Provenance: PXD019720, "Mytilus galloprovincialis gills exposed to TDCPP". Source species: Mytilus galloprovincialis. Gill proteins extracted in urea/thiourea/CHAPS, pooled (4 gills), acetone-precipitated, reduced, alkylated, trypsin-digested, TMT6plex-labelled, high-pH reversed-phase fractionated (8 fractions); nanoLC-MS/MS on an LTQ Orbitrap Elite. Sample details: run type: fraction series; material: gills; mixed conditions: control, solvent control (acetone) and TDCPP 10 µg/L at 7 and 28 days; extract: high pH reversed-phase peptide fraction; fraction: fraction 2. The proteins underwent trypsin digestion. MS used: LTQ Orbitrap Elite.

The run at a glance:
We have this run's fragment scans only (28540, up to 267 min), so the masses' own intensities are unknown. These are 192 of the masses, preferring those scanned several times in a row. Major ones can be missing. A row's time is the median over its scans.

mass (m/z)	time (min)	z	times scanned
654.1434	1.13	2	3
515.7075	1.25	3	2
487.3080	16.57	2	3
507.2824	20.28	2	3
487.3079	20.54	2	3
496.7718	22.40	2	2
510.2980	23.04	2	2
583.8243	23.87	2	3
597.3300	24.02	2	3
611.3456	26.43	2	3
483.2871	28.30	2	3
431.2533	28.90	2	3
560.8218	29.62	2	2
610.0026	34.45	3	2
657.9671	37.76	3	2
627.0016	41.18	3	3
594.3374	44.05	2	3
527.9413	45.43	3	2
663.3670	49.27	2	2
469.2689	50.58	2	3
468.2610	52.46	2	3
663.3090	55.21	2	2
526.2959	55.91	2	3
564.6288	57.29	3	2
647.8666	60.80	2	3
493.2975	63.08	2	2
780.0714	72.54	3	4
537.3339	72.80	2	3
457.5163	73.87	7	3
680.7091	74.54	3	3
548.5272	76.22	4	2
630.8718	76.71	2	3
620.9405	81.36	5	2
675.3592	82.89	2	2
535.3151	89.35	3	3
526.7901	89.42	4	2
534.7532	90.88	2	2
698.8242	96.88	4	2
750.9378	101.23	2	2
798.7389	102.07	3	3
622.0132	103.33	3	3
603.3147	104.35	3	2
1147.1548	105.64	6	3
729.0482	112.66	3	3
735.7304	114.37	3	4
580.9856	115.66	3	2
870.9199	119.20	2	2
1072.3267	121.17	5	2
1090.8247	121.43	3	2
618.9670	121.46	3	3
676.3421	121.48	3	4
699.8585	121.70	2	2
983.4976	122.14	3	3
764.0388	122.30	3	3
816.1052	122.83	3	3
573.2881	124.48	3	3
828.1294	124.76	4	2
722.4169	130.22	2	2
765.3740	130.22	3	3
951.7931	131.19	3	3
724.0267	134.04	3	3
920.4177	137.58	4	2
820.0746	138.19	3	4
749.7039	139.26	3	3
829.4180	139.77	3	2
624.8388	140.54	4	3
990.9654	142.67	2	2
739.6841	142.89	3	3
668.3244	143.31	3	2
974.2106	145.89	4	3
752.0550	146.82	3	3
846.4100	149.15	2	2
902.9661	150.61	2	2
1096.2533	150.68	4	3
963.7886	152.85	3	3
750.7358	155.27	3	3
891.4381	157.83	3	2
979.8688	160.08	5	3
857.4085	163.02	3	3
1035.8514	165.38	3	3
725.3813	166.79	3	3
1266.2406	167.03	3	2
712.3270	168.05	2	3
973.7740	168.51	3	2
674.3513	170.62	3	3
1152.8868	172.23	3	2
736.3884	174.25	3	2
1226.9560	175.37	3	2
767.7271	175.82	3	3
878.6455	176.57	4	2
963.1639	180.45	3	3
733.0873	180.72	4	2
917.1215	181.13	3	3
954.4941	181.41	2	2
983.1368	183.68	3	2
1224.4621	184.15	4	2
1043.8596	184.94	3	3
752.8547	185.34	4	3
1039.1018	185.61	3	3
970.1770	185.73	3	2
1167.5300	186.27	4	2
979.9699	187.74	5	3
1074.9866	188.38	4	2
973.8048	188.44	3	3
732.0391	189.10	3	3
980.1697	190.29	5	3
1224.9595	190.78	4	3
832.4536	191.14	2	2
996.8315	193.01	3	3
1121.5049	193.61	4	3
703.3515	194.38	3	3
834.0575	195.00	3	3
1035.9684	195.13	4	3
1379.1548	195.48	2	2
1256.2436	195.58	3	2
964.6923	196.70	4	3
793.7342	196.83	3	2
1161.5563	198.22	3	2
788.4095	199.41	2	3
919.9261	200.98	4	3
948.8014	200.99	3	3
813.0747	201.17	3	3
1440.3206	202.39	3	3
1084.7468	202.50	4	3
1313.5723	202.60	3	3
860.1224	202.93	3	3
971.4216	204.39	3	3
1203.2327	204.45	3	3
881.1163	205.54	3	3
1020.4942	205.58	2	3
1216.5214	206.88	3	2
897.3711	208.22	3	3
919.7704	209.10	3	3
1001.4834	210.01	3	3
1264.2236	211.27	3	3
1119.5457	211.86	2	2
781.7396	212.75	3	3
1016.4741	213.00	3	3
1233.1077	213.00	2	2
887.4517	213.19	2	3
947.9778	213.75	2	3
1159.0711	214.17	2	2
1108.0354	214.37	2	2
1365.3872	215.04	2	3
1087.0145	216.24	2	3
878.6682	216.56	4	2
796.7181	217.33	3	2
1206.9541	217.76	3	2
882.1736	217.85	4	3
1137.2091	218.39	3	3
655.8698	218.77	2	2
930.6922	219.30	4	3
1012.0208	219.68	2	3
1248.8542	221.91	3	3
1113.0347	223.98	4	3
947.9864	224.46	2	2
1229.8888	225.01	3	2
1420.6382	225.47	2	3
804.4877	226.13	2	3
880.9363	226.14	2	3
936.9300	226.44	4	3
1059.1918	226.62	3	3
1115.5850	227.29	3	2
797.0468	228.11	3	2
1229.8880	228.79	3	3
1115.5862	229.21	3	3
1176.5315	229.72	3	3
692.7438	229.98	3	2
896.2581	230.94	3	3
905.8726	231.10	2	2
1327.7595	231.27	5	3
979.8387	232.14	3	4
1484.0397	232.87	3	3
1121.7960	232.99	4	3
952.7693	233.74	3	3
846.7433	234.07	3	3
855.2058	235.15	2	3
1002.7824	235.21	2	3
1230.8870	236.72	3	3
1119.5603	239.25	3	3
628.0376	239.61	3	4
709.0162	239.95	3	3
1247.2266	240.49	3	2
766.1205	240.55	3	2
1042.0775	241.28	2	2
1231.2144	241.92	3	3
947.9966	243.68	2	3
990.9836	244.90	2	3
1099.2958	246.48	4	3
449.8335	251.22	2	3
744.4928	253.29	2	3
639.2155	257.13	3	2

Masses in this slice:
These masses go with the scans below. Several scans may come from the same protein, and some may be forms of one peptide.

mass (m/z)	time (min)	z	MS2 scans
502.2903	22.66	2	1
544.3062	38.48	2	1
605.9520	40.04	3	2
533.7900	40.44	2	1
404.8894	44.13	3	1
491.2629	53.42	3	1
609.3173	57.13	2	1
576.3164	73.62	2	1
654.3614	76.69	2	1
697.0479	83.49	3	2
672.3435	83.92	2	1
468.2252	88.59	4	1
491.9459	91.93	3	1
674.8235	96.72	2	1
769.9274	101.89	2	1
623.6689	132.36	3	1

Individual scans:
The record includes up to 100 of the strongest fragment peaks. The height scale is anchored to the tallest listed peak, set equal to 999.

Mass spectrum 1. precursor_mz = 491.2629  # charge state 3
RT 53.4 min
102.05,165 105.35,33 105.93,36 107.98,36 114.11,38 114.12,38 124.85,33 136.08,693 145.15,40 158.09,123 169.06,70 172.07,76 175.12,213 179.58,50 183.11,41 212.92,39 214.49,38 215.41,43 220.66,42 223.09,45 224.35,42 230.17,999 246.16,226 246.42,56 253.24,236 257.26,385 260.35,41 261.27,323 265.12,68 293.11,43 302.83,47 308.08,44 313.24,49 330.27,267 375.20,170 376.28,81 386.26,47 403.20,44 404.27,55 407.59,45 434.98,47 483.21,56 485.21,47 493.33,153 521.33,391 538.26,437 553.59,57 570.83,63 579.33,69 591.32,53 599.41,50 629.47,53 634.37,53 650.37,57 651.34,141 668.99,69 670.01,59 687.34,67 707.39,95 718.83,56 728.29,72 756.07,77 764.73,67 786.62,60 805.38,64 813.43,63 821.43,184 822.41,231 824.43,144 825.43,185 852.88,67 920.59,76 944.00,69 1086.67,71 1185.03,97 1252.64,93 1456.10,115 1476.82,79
Candidate peptides:
  K(+229.16)YEGNLYEAR, confident
Source protein: Myosin heavy chain (MGAL_10B062845, A0A8B6EPW8)
Fragment ions: 102.05 -> Imm-E | 136.08 -> Imm-Y | 158.09 -> y1-NH3 | 175.12 -> y1 | 230.17 -> cleaved tag | 246.16 -> y2 | 330.27 -> a1 | 375.20 -> y3 | 403.20 -> y7-NH3++ | 493.33 -> a2 | 521.33 -> b2 | 538.26 -> y4 | 650.37 -> b3 | 651.34 -> y5 | 707.39 -> b4 | 805.38 -> y7-NH3 | 821.43 -> b5 | 822.41 -> y7

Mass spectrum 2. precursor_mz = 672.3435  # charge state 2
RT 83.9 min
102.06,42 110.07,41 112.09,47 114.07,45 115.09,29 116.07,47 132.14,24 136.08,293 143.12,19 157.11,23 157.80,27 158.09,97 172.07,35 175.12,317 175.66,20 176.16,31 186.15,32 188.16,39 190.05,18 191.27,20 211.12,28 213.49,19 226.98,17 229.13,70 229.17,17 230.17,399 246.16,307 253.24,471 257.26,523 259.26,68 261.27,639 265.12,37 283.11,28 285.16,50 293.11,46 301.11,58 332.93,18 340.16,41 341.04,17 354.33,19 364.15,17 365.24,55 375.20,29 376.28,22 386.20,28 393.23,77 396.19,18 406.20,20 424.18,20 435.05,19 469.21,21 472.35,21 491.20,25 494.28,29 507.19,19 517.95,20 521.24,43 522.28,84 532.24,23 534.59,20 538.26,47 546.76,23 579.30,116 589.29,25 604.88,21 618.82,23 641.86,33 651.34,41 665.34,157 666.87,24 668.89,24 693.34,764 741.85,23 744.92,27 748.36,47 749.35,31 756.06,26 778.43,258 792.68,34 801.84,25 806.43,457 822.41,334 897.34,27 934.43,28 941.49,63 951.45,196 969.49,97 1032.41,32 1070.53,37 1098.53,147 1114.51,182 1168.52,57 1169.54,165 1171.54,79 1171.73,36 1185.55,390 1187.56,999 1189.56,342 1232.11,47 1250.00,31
Compared with scan 1, the neutral mass is about 128.09 Da lighter. Shared peaks include that scan's y1, y2, y3, y4, y5 and y7. Shifted by that mass: that scan's b2 to 393.23 (b1 here), b3 to 522.28 (b2 here), b4 to 579.30 (b3 here), b5 to 693.34 (b4 here).
Candidate peptides:
  (+229.16)-YEGNLYEAR, confident
Source protein: Myosin heavy chain (MGAL_10B062845, A0A8B6EPW8)
Fragment ions: 102.06 -> Imm-E | 112.09 -> Imm-R-NH3 | 136.08 -> Imm-Y | 157.11 -> y1-H2O | 158.09 -> y1-NH3 | 175.12 -> y1 | 229.13 -> y2-NH3 | 230.17 -> cleaved tag | 246.16 -> y2 | 283.11 -> EGN-H2O internal | 285.16 -> GNL internal | 301.11 -> EGN internal | 364.15 -> YEA internal | 365.24 -> a1 | 375.20 -> y3 | 393.23 -> b1 | 406.20 -> LYE internal | 494.28 -> a2 | 521.24 -> y4-NH3 | 522.28 -> b2 | 538.26 -> y4 | 579.30 -> b3 | 651.34 -> y5 | 665.34 -> a4 | 693.34 -> b4 | 748.36 -> y6-NH3 | 778.43 -> a5 | 806.43 -> b5 | 822.41 -> y7 | 934.43 -> y8-NH3 | 941.49 -> a6 | 951.45 -> y8 | 969.49 -> b6 | 1070.53 -> a7 | 1098.53 -> b7

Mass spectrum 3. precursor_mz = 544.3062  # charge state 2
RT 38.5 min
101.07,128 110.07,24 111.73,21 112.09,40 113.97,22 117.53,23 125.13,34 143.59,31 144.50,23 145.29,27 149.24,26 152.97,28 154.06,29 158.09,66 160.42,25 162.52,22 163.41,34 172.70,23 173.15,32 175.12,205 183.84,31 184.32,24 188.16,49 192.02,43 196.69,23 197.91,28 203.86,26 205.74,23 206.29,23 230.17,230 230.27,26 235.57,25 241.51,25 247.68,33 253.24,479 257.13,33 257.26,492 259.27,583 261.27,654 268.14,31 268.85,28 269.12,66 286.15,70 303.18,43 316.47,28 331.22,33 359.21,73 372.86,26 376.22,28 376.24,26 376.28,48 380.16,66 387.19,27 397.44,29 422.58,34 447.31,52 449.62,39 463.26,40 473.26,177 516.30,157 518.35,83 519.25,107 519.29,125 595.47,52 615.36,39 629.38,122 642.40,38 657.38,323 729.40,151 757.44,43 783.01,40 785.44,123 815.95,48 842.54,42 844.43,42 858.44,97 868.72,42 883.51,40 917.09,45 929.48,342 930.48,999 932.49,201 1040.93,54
Candidate peptides:
  (+229.16)-ENALQQR, possible
Source protein: Eukaryotic translation initiation factor 3 subunit A (MGAL_10B047468, A0A8B6EYI6), if the peptide is right
Fragment ions: 101.07 -> Imm-Q | 112.09 -> Imm-R-NH3 | 158.09 -> y1-NH3 | 175.12 -> y1 | 230.17 -> cleaved tag | 286.15 -> y2-NH3 | 303.18 -> y2 | 331.22 -> a1 | 359.21 -> b1 | 473.26 -> b2 | 516.30 -> a3 | 615.36 -> y5 | 629.38 -> a4 | 657.38 -> b4 | 729.40 -> y6 | 757.44 -> a5 | 785.44 -> b5

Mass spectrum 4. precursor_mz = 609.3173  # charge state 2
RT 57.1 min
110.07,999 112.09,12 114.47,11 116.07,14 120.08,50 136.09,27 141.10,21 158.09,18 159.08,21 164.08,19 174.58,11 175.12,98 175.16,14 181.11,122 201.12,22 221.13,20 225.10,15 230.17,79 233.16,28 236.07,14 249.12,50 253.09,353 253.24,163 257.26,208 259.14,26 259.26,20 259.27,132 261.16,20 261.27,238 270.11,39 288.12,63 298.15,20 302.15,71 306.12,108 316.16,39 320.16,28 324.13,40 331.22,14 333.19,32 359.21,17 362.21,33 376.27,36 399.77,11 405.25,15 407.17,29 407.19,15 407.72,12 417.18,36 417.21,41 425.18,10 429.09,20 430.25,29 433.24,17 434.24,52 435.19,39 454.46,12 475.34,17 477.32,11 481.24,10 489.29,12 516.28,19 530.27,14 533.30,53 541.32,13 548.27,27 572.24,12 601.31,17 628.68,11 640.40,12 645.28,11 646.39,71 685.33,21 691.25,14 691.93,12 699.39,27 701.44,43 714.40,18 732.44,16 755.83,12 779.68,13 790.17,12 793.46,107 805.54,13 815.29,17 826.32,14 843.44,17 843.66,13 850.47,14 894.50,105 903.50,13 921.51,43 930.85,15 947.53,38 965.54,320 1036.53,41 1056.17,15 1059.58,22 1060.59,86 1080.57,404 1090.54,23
Candidate peptides:
  HDATFIVTGTR, confident
Source protein: UspA domain-containing protein (MGAL_10B072729, A0A8B6GM25)
Fragment ions: 110.07 -> Imm-H | 112.09 -> Imm-R-NH3 | 120.08 -> Imm-F | 158.09 -> y1-NH3 | 159.08 -> TG internal | 175.12 -> y1 | 201.12 -> VT internal | 221.13 -> TF-CO internal | 225.10 -> a2 | 233.16 -> FI-CO internal | 249.12 -> TF internal | 253.09 -> b2 | 259.14 -> y2-NH3 | 261.16 -> FI internal | 270.11 -> DAT-H2O internal | 288.12 -> DAT internal | 302.15 -> ATF-H2O internal | 306.12 -> b3-H2O | 316.16 -> y3-NH3 | 320.16 -> ATF internal | 324.13 -> b3 | 333.19 -> y3 | 362.21 -> TFI internal | 407.17 -> b4-H2O | 417.21 -> y4-NH3 | 425.18 -> b4 | 433.24 -> ATFI internal | 434.24 -> y4 | 435.19 -> DATF internal | 516.28 -> y5-NH3 | 533.30 -> y5 | 572.24 -> b5 | 646.39 -> y6 | 685.33 -> b6 | 793.46 -> y7 | 894.50 -> y8 | 947.53 -> y9-H2O | 965.54 -> y9 | 1080.57 -> y10

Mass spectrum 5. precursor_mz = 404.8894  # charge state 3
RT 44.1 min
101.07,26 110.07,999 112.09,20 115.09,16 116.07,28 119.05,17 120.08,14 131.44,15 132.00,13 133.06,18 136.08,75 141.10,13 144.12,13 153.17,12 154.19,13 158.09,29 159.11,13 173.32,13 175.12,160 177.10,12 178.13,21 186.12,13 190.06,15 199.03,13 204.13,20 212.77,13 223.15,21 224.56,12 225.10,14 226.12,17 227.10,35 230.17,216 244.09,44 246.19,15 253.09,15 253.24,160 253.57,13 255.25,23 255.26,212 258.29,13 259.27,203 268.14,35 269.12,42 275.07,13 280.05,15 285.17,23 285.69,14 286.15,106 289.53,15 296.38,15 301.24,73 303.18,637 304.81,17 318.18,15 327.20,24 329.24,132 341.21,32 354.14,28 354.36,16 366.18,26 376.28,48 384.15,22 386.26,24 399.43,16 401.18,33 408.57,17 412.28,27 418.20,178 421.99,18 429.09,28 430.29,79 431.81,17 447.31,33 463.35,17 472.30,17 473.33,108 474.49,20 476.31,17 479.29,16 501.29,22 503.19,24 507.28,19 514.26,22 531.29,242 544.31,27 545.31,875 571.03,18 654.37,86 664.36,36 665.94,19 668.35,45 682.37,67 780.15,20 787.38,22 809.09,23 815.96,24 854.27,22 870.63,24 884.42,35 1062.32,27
Candidate peptides:
  (+229.16)-VTDHLDQR, confident
Source protein: Dynein heavy chain, axonemal (MGAL_10B071738, A0A8B6E1I1)
Fragment ions: 101.07 -> Imm-Q | 110.07 -> Imm-H | 112.09 -> Imm-R-NH3 | 158.09 -> y1-NH3 | 175.12 -> y1 | 225.10 -> DH-CO internal | 230.17 -> cleaved tag | 244.09 -> DQ internal | 253.09 -> DH internal | 285.17 -> y2-H2O | 286.15 -> y2-NH3 | 301.24 -> a1 | 303.18 -> y2 | 329.24 -> b1 | 354.14 -> TDH internal | 366.18 -> DHL internal | 401.18 -> y3-NH3 | 412.28 -> b2-H2O | 418.20 -> y3 | 430.29 -> b2 | 514.26 -> y4-NH3 | 531.29 -> y4 | 545.31 -> b3 | 654.37 -> a4 | 664.36 -> b4-H2O | 668.35 -> y5 | 682.37 -> b4 | 884.42 -> y7

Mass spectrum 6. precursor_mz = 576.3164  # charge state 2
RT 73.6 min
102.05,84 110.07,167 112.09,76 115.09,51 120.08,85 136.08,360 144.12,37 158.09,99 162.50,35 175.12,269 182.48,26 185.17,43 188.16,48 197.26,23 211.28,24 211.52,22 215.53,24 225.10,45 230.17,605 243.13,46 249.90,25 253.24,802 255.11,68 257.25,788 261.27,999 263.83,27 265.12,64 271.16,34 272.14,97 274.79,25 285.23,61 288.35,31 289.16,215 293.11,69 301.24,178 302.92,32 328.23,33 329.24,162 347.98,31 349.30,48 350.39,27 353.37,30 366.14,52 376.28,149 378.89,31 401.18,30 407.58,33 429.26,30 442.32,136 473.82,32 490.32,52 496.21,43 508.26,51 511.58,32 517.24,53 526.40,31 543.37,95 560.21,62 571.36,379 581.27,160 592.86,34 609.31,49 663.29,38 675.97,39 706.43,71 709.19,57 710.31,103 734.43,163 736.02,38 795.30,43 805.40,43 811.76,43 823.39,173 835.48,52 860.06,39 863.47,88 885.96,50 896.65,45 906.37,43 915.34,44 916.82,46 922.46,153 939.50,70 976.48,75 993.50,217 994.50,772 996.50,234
Candidate peptides:
  (+229.16)-VIEYENR, confident
Source protein: EF-hand domain-containing protein (MGAL_10B050370, A0A8B6DXN5)
Fragment ions: 102.05 -> Imm-E | 112.09 -> Imm-R-NH3 | 136.08 -> Imm-Y | 158.09 -> y1-NH3 | 175.12 -> y1 | 230.17 -> cleaved tag | 272.14 -> y2-NH3 | 289.16 -> y2 | 301.24 -> a1 | 329.24 -> b1 | 401.18 -> y3-NH3 | 442.32 -> b2 | 543.37 -> a3 | 571.36 -> b3 | 581.27 -> y4 | 706.43 -> a4 | 710.31 -> y5 | 734.43 -> b4 | 823.39 -> y6 | 835.48 -> a5 | 863.47 -> b5

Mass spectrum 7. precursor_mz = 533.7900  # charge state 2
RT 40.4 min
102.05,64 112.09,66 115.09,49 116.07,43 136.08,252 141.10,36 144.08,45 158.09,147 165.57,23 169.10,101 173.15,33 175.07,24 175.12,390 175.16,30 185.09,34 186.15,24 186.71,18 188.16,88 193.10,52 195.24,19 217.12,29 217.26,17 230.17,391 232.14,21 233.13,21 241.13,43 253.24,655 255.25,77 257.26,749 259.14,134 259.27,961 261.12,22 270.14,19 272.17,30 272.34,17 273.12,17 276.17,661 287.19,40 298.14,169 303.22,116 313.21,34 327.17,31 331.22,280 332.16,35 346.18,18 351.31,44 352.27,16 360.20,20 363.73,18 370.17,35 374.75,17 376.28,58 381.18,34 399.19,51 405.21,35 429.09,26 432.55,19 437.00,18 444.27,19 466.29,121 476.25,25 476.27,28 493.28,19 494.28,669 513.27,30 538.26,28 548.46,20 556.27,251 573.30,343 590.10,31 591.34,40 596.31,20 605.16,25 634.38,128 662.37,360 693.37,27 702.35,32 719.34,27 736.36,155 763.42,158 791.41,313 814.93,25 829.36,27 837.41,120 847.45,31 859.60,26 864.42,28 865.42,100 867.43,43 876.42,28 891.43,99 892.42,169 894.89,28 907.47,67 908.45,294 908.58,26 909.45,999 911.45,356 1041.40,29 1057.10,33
Candidate peptides:
  (+229.16)-TYPAETR, confident
Source protein: EF-hand domain-containing protein (MGAL_10B051891, A0A8B6DN95)
Fragment ions: 102.05 -> Imm-E | 112.09 -> Imm-R-NH3 | 136.08 -> Imm-Y | 158.09 -> y1-NH3 | 175.12 -> y1 | 230.17 -> cleaved tag | 259.14 -> y2-NH3 | 276.17 -> y2 | 298.14 -> PAE internal | 303.22 -> a1 | 331.22 -> b1 | 332.16 -> YPA internal | 399.19 -> PAET internal | 405.21 -> y3 | 466.29 -> a2 | 476.25 -> y4 | 476.27 -> b2-H2O | 494.28 -> b2 | 556.27 -> y5-NH3 | 573.30 -> y5 | 591.34 -> b3 | 634.38 -> a4 | 662.37 -> b4 | 719.34 -> y6-NH3 | 736.36 -> y6 | 763.42 -> a5 | 791.41 -> b5

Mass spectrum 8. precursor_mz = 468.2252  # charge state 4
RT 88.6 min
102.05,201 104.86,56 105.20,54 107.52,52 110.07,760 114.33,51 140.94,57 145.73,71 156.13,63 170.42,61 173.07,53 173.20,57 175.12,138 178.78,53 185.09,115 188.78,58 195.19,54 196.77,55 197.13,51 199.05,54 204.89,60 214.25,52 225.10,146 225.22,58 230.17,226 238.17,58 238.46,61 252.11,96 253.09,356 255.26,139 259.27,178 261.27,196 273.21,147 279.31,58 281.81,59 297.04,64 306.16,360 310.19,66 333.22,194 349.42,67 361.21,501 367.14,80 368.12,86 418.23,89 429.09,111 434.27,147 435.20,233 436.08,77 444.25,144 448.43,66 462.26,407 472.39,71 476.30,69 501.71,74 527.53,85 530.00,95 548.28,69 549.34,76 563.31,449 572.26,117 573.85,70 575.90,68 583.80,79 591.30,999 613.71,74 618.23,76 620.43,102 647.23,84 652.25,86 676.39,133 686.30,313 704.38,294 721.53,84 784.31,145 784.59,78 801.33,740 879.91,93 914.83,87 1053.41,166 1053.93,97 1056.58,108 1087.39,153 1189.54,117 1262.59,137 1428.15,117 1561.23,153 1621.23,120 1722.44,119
Candidate peptides:
  (+229.16)-MTELLDHDNHEMR, confident
Source protein: Acyl-coenzyme A oxidase (MGAL_10B014494, A0A8B6F498)
Fragment ions: 102.05 -> Imm-E | 110.07 -> Imm-H | 175.12 -> y1 | 225.10 -> DH-CO internal | 230.17 -> cleaved tag | 252.11 -> NH internal | 253.09 -> DH internal | 306.16 -> y2 | 333.22 -> a1 | 361.21 -> b1 | 367.14 -> HDN internal | 368.12 -> DHD internal | 434.27 -> a2 | 435.20 -> y3 | 444.25 -> b2-H2O | 462.26 -> b2 | 563.31 -> a3 | 572.26 -> y4 | 591.30 -> b3 | 676.39 -> a4 | 686.30 -> y5 | 704.38 -> b4 | 784.31 -> y6-NH3 | 801.33 -> y6 | 1053.41 -> y8

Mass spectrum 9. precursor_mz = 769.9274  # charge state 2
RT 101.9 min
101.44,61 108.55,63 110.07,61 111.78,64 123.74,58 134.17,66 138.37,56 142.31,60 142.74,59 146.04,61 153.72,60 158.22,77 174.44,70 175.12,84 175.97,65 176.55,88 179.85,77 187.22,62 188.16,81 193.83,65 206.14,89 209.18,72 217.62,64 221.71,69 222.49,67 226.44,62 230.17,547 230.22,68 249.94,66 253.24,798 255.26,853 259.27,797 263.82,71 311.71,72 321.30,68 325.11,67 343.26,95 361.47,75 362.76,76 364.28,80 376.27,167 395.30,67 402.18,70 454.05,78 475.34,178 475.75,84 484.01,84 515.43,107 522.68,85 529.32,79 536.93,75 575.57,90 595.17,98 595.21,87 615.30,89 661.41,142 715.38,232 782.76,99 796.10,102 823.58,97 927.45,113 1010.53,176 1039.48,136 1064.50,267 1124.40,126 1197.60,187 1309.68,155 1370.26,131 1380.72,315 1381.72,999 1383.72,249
Candidate peptides:
  (+229.16)-LGEGEYGEVK(+229.16), probable
Source protein: Tyrosine-protein kinase (MGAL_10B023883, A0A8B6DJV8)
Fragment ions: 230.17 -> cleaved tag | 343.26 -> b1 | 376.27 -> y1 | 475.34 -> y2 | 529.32 -> b3 | 661.41 -> y4 | 715.38 -> b5 | 1010.53 -> y7 | 1064.50 -> b8

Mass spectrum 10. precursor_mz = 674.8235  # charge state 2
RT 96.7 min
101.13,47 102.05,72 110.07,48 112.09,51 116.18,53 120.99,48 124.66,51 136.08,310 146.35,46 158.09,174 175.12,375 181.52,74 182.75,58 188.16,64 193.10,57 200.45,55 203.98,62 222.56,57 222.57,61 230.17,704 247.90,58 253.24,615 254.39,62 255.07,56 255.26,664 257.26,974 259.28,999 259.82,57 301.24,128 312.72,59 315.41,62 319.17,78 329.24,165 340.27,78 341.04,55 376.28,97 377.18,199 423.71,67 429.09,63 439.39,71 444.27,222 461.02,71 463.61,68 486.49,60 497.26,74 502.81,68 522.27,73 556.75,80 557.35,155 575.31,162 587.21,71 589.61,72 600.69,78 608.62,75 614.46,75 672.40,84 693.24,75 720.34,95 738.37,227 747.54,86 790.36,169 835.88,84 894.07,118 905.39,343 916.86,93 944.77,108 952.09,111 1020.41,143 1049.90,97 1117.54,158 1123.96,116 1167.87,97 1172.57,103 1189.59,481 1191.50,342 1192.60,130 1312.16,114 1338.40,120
Candidate peptides:
  (+229.16)-VDMYYEGSR, confident
Source protein: Glutathione S-transferase (MGAL_10B082469, A0A8B6E267)
Fragment ions: 102.05 -> Imm-E | 112.09 -> Imm-R-NH3 | 136.08 -> Imm-Y | 158.09 -> y1-NH3 | 175.12 -> y1 | 230.17 -> cleaved tag | 301.24 -> a1 | 319.17 -> y3 | 329.24 -> b1 | 444.27 -> b2 | 575.31 -> b3 | 738.37 -> b4 | 905.39 -> y7 | 1020.41 -> y8

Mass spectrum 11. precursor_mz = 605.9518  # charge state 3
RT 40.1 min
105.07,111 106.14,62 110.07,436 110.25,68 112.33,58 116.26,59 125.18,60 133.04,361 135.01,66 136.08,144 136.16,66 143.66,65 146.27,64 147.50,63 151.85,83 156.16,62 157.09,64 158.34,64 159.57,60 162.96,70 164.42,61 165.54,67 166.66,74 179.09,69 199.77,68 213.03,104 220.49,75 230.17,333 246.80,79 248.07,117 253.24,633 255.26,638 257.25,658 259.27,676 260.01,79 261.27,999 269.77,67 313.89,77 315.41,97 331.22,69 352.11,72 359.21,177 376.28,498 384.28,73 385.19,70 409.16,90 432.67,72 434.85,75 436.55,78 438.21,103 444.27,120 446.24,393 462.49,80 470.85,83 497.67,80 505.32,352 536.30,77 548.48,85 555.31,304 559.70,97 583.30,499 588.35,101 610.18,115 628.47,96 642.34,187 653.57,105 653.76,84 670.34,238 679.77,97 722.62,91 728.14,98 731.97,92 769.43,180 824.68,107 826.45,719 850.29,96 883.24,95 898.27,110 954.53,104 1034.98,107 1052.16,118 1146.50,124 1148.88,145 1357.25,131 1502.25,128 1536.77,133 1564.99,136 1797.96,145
Candidate peptides:
  (+229.16)-ESHSC(+57.02)C(+57.02)GYTEK(+229.16), confident
Source protein: Host cell factor (MGAL_10B058571, A0A8B6EHQ5)
Fragment ions: 110.07 -> Imm-H | 133.04 -> Imm-C(cam) | 136.08 -> Imm-Y | 230.17 -> cleaved tag | 331.22 -> a1 | 359.21 -> b1 | 376.28 -> y1 | 446.24 -> b2 | 505.32 -> y2 | 555.31 -> a3 | 583.30 -> b3 | 588.35 -> y3-H2O | 642.34 -> a4 | 670.34 -> b4 | 769.43 -> y4 | 826.45 -> y5

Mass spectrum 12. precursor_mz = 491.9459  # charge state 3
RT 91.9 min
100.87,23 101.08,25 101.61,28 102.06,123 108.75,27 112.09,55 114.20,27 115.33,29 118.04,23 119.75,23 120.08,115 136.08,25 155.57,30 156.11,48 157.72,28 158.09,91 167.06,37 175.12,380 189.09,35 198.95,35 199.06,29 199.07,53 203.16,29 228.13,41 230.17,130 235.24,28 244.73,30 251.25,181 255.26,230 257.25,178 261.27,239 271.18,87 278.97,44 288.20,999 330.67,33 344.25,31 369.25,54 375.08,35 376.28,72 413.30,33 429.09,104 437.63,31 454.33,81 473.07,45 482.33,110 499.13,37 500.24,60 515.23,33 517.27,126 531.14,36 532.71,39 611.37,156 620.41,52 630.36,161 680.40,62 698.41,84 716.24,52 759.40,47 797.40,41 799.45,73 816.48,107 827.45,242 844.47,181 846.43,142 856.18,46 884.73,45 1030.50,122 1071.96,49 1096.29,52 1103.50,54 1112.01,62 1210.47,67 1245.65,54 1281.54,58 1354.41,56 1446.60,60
Candidate peptides:
  (+229.16)-RLESELNDLR, confident
Source protein: Myosin heavy chain (MGAL_10B062845, A0A8B6EPW8)
Fragment ions: 102.06 -> Imm-E | 112.09 -> Imm-R-NH3 | 158.09 -> y1-NH3 | 175.12 -> y1 | 228.13 -> LN internal | 230.17 -> cleaved tag | 271.18 -> y2-NH3 | 288.20 -> y2 | 482.33 -> b2-NH3 | 500.24 -> y4-NH3 | 517.27 -> y4 | 611.37 -> b3-NH3 | 630.36 -> y5 | 698.41 -> b4-NH3 | 759.40 -> y6 | 816.48 -> a5 | 827.45 -> b5-NH3 | 844.47 -> b5 | 846.43 -> y7

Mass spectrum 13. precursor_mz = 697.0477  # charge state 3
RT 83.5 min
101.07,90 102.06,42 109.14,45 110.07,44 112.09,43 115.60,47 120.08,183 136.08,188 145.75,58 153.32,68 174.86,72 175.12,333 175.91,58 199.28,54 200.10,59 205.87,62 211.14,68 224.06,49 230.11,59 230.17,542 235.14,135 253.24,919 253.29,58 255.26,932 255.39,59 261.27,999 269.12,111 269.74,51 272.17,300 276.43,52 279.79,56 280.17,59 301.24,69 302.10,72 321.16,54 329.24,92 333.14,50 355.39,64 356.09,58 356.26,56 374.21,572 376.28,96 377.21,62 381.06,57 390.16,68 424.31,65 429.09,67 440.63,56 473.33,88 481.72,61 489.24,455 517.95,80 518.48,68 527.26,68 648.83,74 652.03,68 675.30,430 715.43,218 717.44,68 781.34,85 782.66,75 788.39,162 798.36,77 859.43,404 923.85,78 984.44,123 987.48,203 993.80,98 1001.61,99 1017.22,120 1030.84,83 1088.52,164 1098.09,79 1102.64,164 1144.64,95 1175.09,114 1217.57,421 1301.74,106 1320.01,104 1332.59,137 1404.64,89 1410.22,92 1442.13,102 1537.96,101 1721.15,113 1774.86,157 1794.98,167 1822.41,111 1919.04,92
Candidate peptides:
  (+229.16)-VK(+229.16)ADETQAIADDAQR, confident
Source protein: Dynein heavy chain, axonemal (MGAL_10B071738, A0A8B6E1I1)
Fragment ions: 101.07 -> Imm-Q | 102.06 -> Imm-E | 112.09 -> Imm-R-NH3 | 175.12 -> y1 | 230.17 -> cleaved tag | 301.24 -> a1 | 302.10 -> ADD internal | 329.24 -> b1 | 374.21 -> y3 | 489.24 -> y4 | 675.30 -> y6 | 788.39 -> y7 | 859.43 -> y8 | 987.48 -> y9 | 1001.61 -> b5 | 1088.52 -> y10 | 1102.64 -> b6 | 1217.57 -> y11 | 1301.74 -> b8 | 1332.59 -> y12

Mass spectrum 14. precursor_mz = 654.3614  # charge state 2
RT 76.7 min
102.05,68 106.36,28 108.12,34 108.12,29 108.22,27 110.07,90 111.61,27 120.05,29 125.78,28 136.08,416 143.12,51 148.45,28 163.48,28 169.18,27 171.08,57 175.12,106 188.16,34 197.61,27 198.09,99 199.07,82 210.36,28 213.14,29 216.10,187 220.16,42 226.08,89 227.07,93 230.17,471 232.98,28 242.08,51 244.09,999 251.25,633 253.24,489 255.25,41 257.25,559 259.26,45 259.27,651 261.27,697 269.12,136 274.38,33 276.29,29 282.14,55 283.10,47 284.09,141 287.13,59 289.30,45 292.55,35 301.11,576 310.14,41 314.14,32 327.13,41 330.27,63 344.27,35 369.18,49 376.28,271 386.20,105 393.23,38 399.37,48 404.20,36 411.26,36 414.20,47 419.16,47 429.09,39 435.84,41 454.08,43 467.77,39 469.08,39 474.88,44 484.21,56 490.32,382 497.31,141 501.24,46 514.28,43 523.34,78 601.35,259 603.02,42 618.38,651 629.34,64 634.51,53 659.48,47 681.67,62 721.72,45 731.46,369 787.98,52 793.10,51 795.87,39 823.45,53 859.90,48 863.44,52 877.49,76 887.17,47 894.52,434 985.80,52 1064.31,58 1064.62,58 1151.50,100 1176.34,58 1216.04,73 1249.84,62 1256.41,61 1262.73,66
Candidate peptides:
  NEGIYIQNK(+229.16), confident
Source protein: Major vault protein (MGAL_10B015705, A0A8B6H5L2)
Fragment ions: 102.05 -> Imm-E | 136.08 -> Imm-Y | 216.10 -> a2 | 226.08 -> b2-H2O | 227.07 -> b2-NH3 | 230.17 -> cleaved tag | 244.09 -> b2 | 283.10 -> b3-H2O | 284.09 -> b3-NH3 | 301.11 -> b3 | 376.28 -> y1 | 386.20 -> a4 | 414.20 -> b4 | 490.32 -> y2 | 601.35 -> y3-NH3 | 618.38 -> y3 | 731.46 -> y4 | 877.49 -> y5-NH3 | 894.52 -> y5

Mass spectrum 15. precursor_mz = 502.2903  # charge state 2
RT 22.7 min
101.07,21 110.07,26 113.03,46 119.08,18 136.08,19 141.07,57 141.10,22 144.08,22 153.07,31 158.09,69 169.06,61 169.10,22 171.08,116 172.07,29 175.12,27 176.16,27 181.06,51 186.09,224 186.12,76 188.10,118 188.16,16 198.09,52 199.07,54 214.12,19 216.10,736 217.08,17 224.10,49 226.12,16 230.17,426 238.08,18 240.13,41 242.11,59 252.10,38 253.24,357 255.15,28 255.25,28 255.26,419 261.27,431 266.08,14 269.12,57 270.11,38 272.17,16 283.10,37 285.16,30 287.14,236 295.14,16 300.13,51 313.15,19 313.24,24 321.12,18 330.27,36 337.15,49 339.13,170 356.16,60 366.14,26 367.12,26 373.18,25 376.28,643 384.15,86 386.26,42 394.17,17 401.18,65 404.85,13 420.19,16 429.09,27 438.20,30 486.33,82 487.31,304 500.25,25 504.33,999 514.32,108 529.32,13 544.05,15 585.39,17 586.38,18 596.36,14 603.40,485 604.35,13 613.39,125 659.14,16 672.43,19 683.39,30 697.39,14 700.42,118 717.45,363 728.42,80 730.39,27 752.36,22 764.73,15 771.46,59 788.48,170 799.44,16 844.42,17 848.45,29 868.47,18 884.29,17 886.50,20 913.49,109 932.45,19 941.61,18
Candidate peptides:
  TNANVQK(+229.16), confident
Source protein: Prostaglandin-H2 D-isomerase / glutathione transferase (MGAL_10B026013, A0A8B6DV09)
Fragment ions: 101.07 -> Imm-Q | 158.09 -> NA-CO internal | 186.09 -> NA internal | 186.12 -> NV-CO internal | 188.10 -> a2 | 198.09 -> b2-H2O | 199.07 -> b2-NH3 | 214.12 -> NV internal | 216.10 -> b2 | 230.17 -> cleaved tag | 269.12 -> b3-H2O | 270.11 -> b3-NH3 | 285.16 -> ANV internal | 287.14 -> b3 | 300.13 -> NAN internal | 373.18 -> a4 | 376.28 -> y1 | 384.15 -> b4-NH3 | 401.18 -> b4 | 486.33 -> y2-H2O | 487.31 -> y2-NH3 | 500.25 -> b5 | 504.33 -> y2 | 585.39 -> y3-H2O | 586.38 -> y3-NH3 | 603.40 -> y3 | 700.42 -> y4-NH3 | 717.45 -> y4 | 771.46 -> y5-NH3 | 788.48 -> y5

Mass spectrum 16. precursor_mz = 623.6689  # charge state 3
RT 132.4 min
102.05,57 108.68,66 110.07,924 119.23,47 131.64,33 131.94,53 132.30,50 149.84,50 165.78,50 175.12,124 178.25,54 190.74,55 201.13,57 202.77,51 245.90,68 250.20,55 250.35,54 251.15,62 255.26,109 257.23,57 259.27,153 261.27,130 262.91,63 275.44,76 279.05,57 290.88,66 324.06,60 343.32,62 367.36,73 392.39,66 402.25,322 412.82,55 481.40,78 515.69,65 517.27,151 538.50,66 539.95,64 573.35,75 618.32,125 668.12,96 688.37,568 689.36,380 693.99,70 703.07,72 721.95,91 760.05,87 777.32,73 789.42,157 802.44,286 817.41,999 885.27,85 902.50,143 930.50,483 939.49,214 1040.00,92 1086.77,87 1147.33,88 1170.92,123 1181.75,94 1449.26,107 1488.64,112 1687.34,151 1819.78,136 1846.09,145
Candidate peptides:
  (+229.16)-TLEDELHIATN(+0.98)NLR, confident
Source protein: Tropomyosin (MGAL_10B038529, A0A8B6F4Z9)
Fragment ions: 102.05 -> Imm-E | 110.07 -> Imm-H | 175.12 -> y1 | 251.15 -> LH internal | 402.25 -> y3 | 517.27 -> y4 | 573.35 -> b3 | 618.32 -> y5 | 688.37 -> b4 | 689.36 -> y6 | 789.42 -> a5 | 802.44 -> y7 | 817.41 -> b5 | 902.50 -> a6 | 930.50 -> b6 | 939.49 -> y8

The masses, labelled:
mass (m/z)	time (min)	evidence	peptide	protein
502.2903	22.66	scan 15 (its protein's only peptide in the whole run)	TNANVQK(+229.16)	Prostaglandin-H2 D-isomerase / glutathione transferase (A0A8B6DV09) (rests on one peptide)
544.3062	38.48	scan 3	(+229.16)-ENALQQR (only a guess)	Eukaryotic translation initiation factor 3 subunit A (A0A8B6EYI6), if the peptide is right
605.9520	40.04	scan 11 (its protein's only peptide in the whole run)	(+229.16)-ESHSC(+57.02)C(+57.02)GYTEK(+229.16)	Host cell factor (A0A8B6EHQ5) (rests on one peptide)
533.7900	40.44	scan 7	(+229.16)-TYPAETR	EF-hand domain-containing protein (A0A8B6DN95)
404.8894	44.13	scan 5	(+229.16)-VTDHLDQR	Dynein heavy chain, axonemal (A0A8B6E1I1)
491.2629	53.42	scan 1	K(+229.16)YEGNLYEAR	Myosin heavy chain (A0A8B6EPW8)
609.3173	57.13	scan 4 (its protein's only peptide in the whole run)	HDATFIVTGTR	UspA domain-containing protein (A0A8B6GM25) (rests on one peptide)
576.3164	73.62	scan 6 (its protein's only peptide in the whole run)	(+229.16)-VIEYENR	EF-hand domain-containing protein (A0A8B6DXN5) (rests on one peptide)
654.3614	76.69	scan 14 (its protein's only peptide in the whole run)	NEGIYIQNK(+229.16)	Major vault protein (A0A8B6H5L2) (rests on one peptide)
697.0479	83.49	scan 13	(+229.16)-VK(+229.16)ADETQAIADDAQR	Dynein heavy chain, axonemal (A0A8B6E1I1)
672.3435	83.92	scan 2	(+229.16)-YEGNLYEAR	Myosin heavy chain (A0A8B6EPW8)
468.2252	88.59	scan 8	(+229.16)-MTELLDHDNHEMR	Acyl-coenzyme A oxidase (A0A8B6F498)
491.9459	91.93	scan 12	(+229.16)-RLESELNDLR	Myosin heavy chain (A0A8B6EPW8)
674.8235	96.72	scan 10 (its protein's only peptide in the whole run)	(+229.16)-VDMYYEGSR	Glutathione S-transferase (A0A8B6E267) (rests on one peptide)
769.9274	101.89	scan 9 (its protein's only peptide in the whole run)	(+229.16)-LGEGEYGEVK(+229.16)	Tyrosine-protein kinase (A0A8B6DJV8) (rests on one peptide)
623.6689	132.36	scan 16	(+229.16)-TLEDELHIATN(+0.98)NLR	Tropomyosin (A0A8B6F4Z9)

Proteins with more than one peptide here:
- Scans 1, 2 and 12: 3 peptides of Myosin heavy chain (MGAL_10B062845, A0A8B6EPW8). These scans cover residues 584-593 and 714-723 of its 1489 residues.
- Scans 5 and 13: 2 peptides of Dynein heavy chain, axonemal (MGAL_10B071738, A0A8B6E1I1). These scans cover residues 2764-2778 and 3767-3774 of its 4170 residues.